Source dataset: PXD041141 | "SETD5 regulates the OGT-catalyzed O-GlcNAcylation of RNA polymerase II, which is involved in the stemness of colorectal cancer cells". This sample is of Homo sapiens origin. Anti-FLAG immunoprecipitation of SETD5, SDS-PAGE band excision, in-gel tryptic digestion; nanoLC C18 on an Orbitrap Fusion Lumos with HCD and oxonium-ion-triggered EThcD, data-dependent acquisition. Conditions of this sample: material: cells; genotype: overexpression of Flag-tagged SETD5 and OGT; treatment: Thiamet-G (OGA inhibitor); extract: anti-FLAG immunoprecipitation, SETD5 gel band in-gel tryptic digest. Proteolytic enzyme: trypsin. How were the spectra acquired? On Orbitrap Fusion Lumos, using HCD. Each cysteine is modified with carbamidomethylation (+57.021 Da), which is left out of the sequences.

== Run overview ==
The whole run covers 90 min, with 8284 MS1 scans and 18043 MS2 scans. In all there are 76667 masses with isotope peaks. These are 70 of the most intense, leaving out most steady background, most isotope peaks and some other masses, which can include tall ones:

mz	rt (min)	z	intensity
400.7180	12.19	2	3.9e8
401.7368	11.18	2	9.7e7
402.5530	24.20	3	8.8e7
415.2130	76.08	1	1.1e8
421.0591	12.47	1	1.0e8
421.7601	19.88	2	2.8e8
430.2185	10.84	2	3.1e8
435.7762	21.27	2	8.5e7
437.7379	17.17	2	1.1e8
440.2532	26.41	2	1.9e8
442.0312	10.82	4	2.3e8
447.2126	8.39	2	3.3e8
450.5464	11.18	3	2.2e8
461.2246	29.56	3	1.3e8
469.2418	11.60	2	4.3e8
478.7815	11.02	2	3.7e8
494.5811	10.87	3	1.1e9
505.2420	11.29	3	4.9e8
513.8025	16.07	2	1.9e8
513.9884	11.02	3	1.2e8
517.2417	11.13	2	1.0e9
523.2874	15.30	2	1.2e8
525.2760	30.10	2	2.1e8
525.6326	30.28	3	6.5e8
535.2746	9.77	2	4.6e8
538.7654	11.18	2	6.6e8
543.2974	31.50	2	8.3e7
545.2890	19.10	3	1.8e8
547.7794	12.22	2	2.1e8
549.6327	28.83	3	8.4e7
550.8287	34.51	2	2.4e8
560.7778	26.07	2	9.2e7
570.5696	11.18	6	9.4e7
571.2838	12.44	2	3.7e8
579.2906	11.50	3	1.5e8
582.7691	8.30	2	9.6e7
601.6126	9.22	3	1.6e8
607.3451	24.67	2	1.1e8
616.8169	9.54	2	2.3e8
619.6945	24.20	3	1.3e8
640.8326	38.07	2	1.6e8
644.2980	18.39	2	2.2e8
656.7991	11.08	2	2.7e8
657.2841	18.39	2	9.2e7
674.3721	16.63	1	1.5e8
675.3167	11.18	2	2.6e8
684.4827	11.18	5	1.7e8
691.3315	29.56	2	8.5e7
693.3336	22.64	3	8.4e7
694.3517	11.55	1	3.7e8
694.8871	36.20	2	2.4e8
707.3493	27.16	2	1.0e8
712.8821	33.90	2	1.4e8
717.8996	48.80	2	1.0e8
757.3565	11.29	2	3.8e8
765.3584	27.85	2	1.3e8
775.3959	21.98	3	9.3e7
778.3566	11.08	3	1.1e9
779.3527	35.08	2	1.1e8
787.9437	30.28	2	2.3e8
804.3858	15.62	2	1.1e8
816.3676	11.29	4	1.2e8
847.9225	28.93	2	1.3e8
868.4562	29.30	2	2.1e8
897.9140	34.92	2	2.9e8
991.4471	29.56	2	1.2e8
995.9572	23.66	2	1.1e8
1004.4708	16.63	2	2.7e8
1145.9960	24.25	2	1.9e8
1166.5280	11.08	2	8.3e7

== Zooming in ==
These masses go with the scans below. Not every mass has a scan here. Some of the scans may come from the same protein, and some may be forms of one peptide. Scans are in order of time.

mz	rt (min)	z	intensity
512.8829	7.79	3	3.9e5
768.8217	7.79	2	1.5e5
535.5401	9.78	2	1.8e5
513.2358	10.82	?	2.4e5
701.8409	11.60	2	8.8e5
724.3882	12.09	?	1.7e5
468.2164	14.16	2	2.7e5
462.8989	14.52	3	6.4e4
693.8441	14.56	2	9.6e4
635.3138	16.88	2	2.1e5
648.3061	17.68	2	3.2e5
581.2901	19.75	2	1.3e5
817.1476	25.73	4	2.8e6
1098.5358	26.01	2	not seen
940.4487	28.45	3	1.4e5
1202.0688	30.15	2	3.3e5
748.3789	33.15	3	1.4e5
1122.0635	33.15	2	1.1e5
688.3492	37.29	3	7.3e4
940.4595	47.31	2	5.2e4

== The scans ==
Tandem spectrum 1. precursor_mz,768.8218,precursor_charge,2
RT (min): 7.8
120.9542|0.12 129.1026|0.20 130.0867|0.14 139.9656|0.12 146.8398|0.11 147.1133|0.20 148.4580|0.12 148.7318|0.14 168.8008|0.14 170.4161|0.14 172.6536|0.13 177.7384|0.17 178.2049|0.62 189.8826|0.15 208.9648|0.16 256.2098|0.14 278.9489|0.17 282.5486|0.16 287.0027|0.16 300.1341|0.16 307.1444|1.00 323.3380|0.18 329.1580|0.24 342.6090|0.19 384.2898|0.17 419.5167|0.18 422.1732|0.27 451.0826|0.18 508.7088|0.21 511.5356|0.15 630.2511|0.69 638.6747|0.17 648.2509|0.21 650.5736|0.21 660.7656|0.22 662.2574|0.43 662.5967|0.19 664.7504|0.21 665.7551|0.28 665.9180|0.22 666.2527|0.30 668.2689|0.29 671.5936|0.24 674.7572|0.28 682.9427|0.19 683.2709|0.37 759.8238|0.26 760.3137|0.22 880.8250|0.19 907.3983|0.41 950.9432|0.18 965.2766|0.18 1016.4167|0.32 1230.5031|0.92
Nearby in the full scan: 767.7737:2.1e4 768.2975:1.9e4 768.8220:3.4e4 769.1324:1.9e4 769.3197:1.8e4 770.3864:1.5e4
Fragment matches:
307.14 → y_2
1230.50 → b_13
630.25 → b_6
662.26 → y_13++
907.40 → y_9
1016.42 → b_11
422.17 → y_3
759.82 → prec-H2O++
329.16 → b_3
760.31 → prec-NH3++
508.71 → b_11++
147.11 → y_1
129.10 → y_1-H2O
130.09 → y_1-NH3
Suggested sequence: RGDEGDGGSGQVDCK
Match probability: 0.99

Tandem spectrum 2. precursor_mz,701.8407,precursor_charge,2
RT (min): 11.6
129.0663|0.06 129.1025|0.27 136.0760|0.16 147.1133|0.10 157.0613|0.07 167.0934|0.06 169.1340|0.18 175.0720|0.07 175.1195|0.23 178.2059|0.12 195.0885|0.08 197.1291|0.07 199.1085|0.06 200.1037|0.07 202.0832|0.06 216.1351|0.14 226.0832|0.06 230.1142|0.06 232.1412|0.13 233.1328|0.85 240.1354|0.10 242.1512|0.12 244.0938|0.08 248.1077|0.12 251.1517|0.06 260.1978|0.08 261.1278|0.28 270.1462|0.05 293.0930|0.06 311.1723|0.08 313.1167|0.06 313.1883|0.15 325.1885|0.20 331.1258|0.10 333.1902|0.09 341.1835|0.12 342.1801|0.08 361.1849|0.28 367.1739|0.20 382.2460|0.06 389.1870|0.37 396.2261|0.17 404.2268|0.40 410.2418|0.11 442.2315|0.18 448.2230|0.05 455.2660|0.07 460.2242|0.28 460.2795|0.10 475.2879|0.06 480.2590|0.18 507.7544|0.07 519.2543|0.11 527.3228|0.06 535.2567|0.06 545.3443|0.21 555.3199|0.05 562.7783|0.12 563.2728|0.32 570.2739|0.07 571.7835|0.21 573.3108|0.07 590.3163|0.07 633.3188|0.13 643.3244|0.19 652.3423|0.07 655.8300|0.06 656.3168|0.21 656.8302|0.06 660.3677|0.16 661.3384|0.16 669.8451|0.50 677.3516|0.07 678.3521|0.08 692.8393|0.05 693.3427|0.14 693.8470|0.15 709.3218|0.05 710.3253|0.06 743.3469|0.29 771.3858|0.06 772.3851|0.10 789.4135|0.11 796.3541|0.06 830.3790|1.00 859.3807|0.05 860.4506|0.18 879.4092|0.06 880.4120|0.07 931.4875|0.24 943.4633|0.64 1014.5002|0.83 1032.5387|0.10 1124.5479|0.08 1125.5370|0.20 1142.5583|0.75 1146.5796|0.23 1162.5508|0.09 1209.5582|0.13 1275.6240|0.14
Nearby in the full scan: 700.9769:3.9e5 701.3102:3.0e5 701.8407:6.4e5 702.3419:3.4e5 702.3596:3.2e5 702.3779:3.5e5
Fragment matches:
830.38 → y_8
233.13 → a_2
1014.50 → y_10
1142.56 → y_11
943.46 → y_9
669.85 → prec-CH4SO++
404.23 → y_4
389.19 → b_3
563.27 → y_11-NH3++
743.35 → y_7
261.13 → b_2
460.22 → b_4
175.12 → y_1
656.32 → y_6
571.78 → y_11++
1125.54 → y_11-NH3
325.19 → b_3-CH4SO
396.23 → b_4-CH4SO
313.19 → int IQA
562.78 → y_11-H2O++
242.15 → int IQ
519.25 → y_5
333.19 → y_3
1124.55 → y_11-H2O
244.09 → int DAG
573.31 → b_5
157.06 → int SS-H2O
200.10 → int QA
507.75 → y_10++
175.07 → int SS
197.13 → b_2-CH4SO
129.07 → int AG
230.11 → int AGT
692.84 → prec-H2O++
Suggested sequence: M[+15.9949]IQALSSHDAGTR
Match probability: 0.99

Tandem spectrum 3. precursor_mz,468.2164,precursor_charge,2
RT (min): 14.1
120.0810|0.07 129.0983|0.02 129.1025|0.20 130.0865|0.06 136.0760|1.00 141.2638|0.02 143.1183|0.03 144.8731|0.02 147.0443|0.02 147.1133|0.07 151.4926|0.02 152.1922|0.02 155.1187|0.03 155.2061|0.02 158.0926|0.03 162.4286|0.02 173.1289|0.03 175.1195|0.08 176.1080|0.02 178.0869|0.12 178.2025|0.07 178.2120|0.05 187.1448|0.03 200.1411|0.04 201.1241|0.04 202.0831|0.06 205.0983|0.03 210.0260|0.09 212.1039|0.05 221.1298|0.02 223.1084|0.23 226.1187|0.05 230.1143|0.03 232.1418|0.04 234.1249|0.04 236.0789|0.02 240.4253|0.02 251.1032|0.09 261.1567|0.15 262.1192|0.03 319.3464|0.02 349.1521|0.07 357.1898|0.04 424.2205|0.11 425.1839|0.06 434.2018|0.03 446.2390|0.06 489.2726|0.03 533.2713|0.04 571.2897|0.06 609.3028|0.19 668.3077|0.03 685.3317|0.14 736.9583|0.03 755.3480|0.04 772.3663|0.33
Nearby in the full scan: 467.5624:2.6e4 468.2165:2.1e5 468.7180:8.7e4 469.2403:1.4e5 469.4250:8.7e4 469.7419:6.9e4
Fragment matches:
136.08 → imm(Y)
772.37 → y_6
223.11 → a_2
129.10 → y_1-H2O
261.16 → y_2
685.33 → y_5
424.22 → y_3
251.10 → b_2
120.08 → imm(F)
349.15 → int SNF
147.11 → y_1
130.09 → y_1-NH3
202.08 → int SN
571.29 → y_4
425.18 → int NFY
234.12 → int NF-CO
668.31 → y_5-NH3
262.12 → int NF
Suggested sequence: YSNFYNK
Match probability: 0.99

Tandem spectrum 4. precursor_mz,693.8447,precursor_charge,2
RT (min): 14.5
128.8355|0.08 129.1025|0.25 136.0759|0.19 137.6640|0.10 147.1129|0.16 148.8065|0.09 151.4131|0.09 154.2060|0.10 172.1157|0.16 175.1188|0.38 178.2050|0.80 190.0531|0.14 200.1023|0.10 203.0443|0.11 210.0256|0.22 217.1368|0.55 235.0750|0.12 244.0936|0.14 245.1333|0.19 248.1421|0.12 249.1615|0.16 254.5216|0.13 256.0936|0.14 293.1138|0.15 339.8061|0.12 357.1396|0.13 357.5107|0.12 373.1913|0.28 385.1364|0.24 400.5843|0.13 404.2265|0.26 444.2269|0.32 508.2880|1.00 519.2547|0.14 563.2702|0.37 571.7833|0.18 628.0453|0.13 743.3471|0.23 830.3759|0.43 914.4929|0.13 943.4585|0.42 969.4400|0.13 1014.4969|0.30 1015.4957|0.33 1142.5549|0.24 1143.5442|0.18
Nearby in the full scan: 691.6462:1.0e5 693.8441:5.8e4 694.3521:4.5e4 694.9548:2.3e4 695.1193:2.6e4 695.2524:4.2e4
Compared with scan 2, this peptide measures about 15.99 Da lighter. Recurring here: scan 2's y_4, y_5, y_7, y_8, y_9, y_10, y_11 and y_11++. Shifted by that mass: scan 2's b_2 to 245.13, b_3 to 373.19, b_4 to 444.23.
Fragment matches:
217.14 → a_2
830.38 → y_8
943.46 → y_9
175.12 → y_1
563.27 → y_11-NH3++
1015.50 → y_10 isotope
444.23 → b_4
1014.50 → y_10
373.19 → b_3
404.23 → y_4
1142.55 → y_11
743.35 → y_7
245.13 → b_2
571.78 → y_11++
244.09 → int DAG
519.25 → y_5
200.10 → int QA
Suggested sequence: MIQALSSHDAGTR
Match probability: 0.99

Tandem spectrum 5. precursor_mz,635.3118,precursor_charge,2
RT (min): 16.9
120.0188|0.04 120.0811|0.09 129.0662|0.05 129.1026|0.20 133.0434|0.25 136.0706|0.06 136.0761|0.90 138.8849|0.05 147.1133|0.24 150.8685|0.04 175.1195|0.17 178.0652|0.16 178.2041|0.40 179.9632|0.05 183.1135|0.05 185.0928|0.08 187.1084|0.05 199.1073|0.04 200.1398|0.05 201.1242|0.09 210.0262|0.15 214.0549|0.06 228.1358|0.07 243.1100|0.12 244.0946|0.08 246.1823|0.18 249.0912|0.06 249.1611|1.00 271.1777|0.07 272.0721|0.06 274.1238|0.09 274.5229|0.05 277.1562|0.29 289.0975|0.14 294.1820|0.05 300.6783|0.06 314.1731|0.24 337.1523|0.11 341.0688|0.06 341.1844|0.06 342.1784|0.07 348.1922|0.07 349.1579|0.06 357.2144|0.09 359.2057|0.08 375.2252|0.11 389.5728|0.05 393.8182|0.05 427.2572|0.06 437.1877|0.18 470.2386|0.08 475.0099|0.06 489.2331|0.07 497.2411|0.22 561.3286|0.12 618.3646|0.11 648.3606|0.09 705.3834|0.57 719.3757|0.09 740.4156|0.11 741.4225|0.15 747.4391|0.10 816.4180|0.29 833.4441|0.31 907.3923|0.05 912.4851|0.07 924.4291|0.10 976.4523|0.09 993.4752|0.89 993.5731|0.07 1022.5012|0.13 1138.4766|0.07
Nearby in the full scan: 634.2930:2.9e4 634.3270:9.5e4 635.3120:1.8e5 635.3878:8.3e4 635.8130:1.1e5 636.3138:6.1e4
Fragment matches:
249.16 → a_2
136.08 → imm(Y)
993.48 → y_9
705.38 → y_7
833.44 → y_8
277.16 → b_2
816.42 → y_8-NH3
133.04 → imm(C(cam))
147.11 → y_1
497.24 → y_9++
129.10 → y_1-H2O
246.18 → y_2
437.19 → b_3
289.10 → int CQ
561.33 → y_5
375.23 → y_3
976.45 → y_9-NH3
648.36 → y_6
357.21 → y_3-H2O
274.12 → int LC
187.11 → int SV
Suggested sequence: YLCQGSSVEVK
Match probability: 0.99

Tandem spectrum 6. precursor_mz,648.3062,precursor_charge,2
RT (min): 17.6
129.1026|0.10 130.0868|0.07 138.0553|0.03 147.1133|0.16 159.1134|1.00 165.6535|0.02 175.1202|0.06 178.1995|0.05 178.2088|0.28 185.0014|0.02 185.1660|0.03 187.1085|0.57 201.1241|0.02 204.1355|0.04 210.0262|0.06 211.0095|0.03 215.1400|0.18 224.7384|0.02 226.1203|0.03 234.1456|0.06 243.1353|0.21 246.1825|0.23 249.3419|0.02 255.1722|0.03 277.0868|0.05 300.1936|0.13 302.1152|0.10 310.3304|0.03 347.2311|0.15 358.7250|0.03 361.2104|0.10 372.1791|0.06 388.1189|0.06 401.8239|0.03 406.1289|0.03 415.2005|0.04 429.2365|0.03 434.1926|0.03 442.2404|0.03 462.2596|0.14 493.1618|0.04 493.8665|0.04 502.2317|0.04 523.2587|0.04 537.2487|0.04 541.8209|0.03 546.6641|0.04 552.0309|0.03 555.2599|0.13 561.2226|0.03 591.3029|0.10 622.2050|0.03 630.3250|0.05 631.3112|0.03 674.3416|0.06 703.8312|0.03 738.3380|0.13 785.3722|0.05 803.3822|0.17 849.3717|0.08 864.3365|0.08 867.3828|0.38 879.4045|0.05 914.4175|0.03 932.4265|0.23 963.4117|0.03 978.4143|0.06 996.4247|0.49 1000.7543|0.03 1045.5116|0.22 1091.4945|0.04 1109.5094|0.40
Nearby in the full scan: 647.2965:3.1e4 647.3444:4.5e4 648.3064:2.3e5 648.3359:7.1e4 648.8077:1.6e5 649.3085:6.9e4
Fragment matches:
159.11 → a_2
187.11 → b_2
996.42 → y_8
1109.51 → y_9
867.38 → y_7
246.18 → y_2
932.43 → y_8-CH4SO
1045.51 → y_9-CH4SO
243.14 → int LE
215.14 → int LE-CO
803.38 → y_7-CH4SO
147.11 → y_1
462.26 → y_4
300.19 → b_3
738.34 → y_6
555.26 → y_9++
591.30 → y_5
129.10 → y_1-H2O
361.21 → y_3
849.37 → y_7-H2O
130.09 → y_1-NH3
388.12 → int EEM[+15.9949]-H2O
674.34 → y_6-CH4SO
372.18 → int LEE
978.41 → y_8-H2O
277.09 → int EM[+15.9949]
523.26 → y_9-CH4SO++
1091.49 → y_9-H2O
493.16 → int M[+15.9949]ETD
434.19 → y_7++
406.13 → int EEM[+15.9949]
429.24 → b_4
Suggested sequence: SVLEEM[+15.9949]ETDVK
Match probability: 0.99

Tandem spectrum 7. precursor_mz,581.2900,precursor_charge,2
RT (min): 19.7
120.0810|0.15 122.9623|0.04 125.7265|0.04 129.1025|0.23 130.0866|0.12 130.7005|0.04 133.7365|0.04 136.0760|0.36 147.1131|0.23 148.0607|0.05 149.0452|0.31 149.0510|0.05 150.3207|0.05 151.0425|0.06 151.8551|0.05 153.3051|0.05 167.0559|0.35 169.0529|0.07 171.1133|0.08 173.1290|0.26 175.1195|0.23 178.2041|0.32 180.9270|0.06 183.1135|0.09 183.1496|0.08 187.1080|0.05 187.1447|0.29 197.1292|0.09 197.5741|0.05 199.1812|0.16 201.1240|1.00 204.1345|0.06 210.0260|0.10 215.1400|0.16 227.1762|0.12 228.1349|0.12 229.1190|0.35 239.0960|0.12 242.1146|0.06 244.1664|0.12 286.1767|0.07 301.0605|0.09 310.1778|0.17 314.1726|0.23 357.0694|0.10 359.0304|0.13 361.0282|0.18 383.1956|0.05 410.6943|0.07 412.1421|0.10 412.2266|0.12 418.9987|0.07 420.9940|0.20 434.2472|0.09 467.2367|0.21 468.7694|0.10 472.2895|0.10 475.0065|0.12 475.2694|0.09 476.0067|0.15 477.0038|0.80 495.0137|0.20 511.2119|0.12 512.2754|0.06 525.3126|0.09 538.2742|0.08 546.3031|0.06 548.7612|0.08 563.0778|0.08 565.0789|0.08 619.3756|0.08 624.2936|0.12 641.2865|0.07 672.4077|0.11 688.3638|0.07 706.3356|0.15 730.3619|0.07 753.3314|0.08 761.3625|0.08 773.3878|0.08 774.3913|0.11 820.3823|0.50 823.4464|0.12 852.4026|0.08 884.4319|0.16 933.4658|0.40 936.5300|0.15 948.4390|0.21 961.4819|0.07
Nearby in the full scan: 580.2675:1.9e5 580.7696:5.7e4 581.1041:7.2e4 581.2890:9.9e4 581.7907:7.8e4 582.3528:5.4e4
Fragment matches:
201.12 → a_2
820.38 → y_6
933.47 → y_7
136.08 → imm(Y)
229.12 → b_2
147.11 → y_1
129.10 → y_1-H2O
467.24 → y_7++
310.18 → y_2
706.34 → y_5
511.21 → int NCHV
130.09 → y_1-NH3
412.14 → int NCH
753.33 → b_6
852.40 → b_7
410.69 → y_6++
546.30 → y_4
Suggested sequence: DLINCHVYK
Match probability: 0.99

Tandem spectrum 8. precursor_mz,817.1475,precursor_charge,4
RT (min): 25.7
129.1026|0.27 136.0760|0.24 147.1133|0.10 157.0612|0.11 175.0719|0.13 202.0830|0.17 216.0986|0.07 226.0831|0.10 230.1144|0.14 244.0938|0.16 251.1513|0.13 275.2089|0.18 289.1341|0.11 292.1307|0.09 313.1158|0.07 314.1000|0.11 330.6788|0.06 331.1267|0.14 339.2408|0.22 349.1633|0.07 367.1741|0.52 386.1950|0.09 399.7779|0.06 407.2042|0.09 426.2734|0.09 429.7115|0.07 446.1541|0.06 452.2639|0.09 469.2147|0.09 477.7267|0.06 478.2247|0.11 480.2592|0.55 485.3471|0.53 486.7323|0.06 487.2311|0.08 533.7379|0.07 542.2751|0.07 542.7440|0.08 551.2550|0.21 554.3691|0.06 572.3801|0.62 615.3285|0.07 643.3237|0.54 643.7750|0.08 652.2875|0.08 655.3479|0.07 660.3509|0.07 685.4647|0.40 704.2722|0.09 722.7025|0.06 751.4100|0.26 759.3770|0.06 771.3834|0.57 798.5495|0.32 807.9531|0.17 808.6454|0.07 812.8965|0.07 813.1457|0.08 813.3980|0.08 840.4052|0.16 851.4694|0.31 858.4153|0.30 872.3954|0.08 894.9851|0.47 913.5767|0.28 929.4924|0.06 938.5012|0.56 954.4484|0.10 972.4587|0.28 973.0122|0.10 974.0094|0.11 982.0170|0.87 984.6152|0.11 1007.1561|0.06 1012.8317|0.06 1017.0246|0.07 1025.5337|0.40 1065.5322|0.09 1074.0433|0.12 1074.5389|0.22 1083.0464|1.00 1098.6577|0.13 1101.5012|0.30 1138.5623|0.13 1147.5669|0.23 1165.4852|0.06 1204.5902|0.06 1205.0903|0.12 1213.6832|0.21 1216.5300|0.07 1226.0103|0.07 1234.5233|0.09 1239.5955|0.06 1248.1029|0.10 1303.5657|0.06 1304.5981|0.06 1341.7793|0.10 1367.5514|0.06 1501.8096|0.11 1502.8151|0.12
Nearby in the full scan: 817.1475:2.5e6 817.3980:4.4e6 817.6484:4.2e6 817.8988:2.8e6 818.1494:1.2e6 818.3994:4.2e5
Fragment matches: nothing assigned
Suggested sequence: unknown

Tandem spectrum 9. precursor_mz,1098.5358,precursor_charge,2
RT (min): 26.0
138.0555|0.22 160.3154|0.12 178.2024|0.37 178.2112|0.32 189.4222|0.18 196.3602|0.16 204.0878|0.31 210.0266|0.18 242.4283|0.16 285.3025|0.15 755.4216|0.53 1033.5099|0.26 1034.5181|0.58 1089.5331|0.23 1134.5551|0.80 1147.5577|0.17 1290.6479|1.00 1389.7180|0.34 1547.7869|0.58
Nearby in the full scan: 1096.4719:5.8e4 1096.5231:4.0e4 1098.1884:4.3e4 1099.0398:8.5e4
Fragment matches: nothing assigned
Suggested sequence: no peptide assigned

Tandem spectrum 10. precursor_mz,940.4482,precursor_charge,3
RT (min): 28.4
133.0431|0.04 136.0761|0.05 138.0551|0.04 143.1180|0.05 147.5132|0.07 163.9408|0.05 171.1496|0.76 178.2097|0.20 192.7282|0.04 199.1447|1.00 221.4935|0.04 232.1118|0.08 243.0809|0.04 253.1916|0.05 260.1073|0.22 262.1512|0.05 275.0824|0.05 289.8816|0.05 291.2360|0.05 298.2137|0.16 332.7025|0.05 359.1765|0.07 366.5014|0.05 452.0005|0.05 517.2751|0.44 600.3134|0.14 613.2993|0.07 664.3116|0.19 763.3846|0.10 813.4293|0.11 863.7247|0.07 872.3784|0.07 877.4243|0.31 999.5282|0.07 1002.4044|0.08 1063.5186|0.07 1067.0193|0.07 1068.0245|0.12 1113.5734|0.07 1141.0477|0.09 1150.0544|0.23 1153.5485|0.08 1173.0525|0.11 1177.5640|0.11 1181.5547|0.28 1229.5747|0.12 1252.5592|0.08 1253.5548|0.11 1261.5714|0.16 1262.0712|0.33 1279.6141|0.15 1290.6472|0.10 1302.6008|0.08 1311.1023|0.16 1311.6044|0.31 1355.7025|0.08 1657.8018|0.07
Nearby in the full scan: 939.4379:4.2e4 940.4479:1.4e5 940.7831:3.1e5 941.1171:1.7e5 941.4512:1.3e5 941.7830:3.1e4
Fragment matches:
199.14 → b_2
171.15 → a_2
517.28 → y_5
1262.07 → y_24++ isotope
1311.60 → y_25++ isotope
877.42 → y_8
1181.55 → y_23++
260.11 → int VC
664.31 → y_6
1261.57 → y_24++
1311.10 → y_25++
298.21 → b_3
1279.61 → b_25++
600.31 → y_6-CH4SO
1229.57 → y_24-CH4SO++
813.43 → y_8-CH4SO
1177.56 → y_11
1173.05 → y_23-NH3++
763.38 → y_7
1290.65 → y_12
1355.70 → y_13-CH4SO
232.11 → int VC-CO
1252.56 → y_24-H2O++
1302.60 → y_25-NH3++
1063.52 → y_10
359.18 → int VVC
999.53 → y_10-CH4SO
1657.80 → y_15
1067.02 → y_20++
1113.57 → y_11-CH4SO
262.15 → y_2
275.08 → int CGG
133.04 → imm(C(cam))
Suggested sequence: VVVCGGDSTSSLHTELNSVNVM[+15.9949]PSASR
Match probability: 0.99

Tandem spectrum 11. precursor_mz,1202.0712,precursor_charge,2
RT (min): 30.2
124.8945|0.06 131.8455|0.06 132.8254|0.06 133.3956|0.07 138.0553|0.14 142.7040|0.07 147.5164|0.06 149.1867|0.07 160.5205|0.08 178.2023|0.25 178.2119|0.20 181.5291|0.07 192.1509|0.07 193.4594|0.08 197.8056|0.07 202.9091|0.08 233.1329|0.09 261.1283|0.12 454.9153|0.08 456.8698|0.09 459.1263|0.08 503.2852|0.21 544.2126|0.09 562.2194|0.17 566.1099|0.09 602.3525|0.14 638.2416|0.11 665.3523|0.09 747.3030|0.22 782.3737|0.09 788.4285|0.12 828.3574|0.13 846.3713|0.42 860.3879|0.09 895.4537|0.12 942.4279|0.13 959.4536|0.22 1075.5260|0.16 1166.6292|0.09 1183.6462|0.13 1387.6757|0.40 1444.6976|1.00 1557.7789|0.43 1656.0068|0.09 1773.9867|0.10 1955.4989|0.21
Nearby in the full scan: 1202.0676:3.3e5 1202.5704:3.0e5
Fragment matches:
1444.70 → y_15
1557.78 → y_16
846.37 → b_8
1387.68 → y_14
747.30 → b_7
959.45 → b_9
503.29 → y_5
562.22 → b_5
1075.53 → y_11
602.35 → y_6
828.36 → b_8-H2O
942.43 → b_9-NH3
261.13 → b_2
895.45 → b_9-CH4SO
782.37 → b_8-CH4SO
544.21 → b_5-H2O
233.13 → a_2
Suggested sequence: M[+15.9949]LGEDGQVIGPSQESAGEVGALDK
Match probability: 0.90

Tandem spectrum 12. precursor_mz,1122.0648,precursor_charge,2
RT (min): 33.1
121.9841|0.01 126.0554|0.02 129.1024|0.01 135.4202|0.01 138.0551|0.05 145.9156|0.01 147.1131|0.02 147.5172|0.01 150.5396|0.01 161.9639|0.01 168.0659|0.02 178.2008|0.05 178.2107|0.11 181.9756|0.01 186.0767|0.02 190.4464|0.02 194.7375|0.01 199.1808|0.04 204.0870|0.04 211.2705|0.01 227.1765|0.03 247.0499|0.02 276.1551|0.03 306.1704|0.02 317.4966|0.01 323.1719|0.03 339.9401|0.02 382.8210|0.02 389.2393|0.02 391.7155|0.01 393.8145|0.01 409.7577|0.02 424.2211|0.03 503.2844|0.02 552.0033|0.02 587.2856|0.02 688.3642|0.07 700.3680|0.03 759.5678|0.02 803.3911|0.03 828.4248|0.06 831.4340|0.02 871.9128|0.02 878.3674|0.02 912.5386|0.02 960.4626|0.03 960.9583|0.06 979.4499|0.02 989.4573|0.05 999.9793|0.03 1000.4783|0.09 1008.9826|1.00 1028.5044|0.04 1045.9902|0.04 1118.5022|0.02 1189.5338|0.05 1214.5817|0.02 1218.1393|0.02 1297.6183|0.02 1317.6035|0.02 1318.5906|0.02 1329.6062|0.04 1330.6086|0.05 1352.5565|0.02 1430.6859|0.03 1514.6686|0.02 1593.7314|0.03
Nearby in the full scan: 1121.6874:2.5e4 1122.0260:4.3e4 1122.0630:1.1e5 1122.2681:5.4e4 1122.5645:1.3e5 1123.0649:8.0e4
Fragment matches:
1008.98 → y_18++
1000.48 → y_18-NH3++
688.36 → y_6
960.96 → y_17++ isotope
1189.53 → y_11
989.46 → y_9
199.18 → a_2
1430.69 → y_13
276.16 → y_2
999.98 → y_18-H2O++
700.37 → int PPQTYL
323.17 → int PPQ
803.39 → y_7
960.46 → y_17++
227.18 → b_2
424.22 → int PPQT
1593.73 → y_14
1118.50 → y_10
1317.60 → y_12
503.28 → y_4
389.24 → y_3
587.29 → int PPQTY
147.11 → y_1
129.10 → y_1-H2O
Suggested sequence: LIPPQTYLQAEGEDGQNLEK
Match probability: 0.99

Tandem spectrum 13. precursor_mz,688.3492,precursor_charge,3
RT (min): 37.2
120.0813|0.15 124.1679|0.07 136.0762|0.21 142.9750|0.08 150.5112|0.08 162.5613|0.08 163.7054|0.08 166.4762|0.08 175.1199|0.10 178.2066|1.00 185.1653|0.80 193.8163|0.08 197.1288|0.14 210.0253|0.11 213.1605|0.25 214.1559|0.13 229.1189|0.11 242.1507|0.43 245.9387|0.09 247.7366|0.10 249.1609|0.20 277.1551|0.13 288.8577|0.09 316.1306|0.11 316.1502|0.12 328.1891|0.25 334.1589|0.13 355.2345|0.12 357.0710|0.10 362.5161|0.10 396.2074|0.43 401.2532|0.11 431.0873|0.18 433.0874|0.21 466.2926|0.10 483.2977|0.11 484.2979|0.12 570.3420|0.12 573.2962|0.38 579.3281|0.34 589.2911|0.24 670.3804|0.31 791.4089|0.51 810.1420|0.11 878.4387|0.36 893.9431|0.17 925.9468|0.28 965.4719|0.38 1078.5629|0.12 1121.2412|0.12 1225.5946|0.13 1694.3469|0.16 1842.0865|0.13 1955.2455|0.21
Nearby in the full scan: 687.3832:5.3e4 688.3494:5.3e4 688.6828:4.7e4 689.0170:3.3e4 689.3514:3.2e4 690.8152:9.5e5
Fragment matches:
185.17 → a_2
791.41 → y_6
396.21 → y_6++
965.47 → y_8
878.44 → y_7
579.33 → y_4
925.95 → y_15++
213.16 → b_2
328.19 → b_3
136.08 → imm(Y)
893.94 → y_15-CH4SO++
1225.59 → y_10
1078.56 → y_9
175.12 → y_1
Suggested sequence: VLDLLM[+15.9949]HM[+15.9949]LSSPDYQIR
Match probability: 0.99

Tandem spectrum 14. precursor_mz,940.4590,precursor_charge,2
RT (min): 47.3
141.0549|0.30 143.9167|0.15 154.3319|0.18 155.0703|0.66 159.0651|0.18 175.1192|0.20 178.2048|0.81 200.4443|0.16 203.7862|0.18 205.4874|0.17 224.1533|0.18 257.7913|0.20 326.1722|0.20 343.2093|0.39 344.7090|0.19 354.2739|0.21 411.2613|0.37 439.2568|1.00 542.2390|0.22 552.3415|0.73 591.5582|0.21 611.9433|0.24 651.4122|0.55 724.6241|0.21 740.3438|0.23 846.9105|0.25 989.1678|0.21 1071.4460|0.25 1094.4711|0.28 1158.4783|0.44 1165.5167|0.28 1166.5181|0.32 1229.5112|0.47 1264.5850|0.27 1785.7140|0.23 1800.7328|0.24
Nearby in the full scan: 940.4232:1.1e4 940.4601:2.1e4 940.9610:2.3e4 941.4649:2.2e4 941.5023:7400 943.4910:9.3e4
Fragment matches:
439.26 → b_4
552.34 → b_5
651.41 → b_6
1229.51 → y_11
1158.48 → y_10
343.21 → y_3
411.26 → a_4
1166.52 → y_11-CH4SO isotope
1165.52 → y_11-CH4SO
1264.59 → y_12-CH4SO
1071.45 → y_9
740.34 → y_6
326.17 → b_3
175.12 → y_1
Suggested sequence: [-17.0265]-QLTLLVASEDSSYM[+15.9949]PAR
Match probability: 0.99

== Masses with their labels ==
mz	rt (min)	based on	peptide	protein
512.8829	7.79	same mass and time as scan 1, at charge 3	RGDEGDGGSGQVDCK	CUL7
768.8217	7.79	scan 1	RGDEGDGGSGQVDCK	CUL7
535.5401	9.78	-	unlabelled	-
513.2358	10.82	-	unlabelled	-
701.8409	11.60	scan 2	M[+15.9949]IQALSSHDAGTR	CUL7
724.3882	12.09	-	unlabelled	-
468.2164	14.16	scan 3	YSNFYNK	CUL7
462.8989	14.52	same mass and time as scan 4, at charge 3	MIQALSSHDAGTR	CUL7
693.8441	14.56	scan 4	MIQALSSHDAGTR	CUL7
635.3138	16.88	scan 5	YLCQGSSVEVK	CUL7
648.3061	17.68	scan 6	SVLEEM[+15.9949]ETDVK	CUL7
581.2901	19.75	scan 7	DLINCHVYK	CUL7
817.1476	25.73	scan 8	unlabelled	-
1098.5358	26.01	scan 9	unlabelled	-
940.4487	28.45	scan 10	VVVCGGDSTSSLHTELNSVNVM[+15.9949]PSASR	CUL7
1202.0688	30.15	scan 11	M[+15.9949]LGEDGQVIGPSQESAGEVGALDK	CUL7
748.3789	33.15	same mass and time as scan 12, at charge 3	LIPPQTYLQAEGEDGQNLEK	CUL7
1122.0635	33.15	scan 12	LIPPQTYLQAEGEDGQNLEK	CUL7
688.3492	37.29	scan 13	VLDLLM[+15.9949]HM[+15.9949]LSSPDYQIR	CUL7
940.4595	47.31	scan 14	[-17.0265]-QLTLLVASEDSSYM[+15.9949]PAR	CUL7 (or a close relative)

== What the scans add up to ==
- Scans 1, 2, 3, 4, 5, 6, 7, 10, 11, 12, 13 and 14: 11 peptides of Cullin-7 (CUL7, Q14999). These scans cover residues 47-61, 81-115, 162-178, 184-196, 558-566, 826-836, 888-931, 1425-1431 and 1543-1562 of its 1698 residues. 1 of the peptides could also come from a close relative.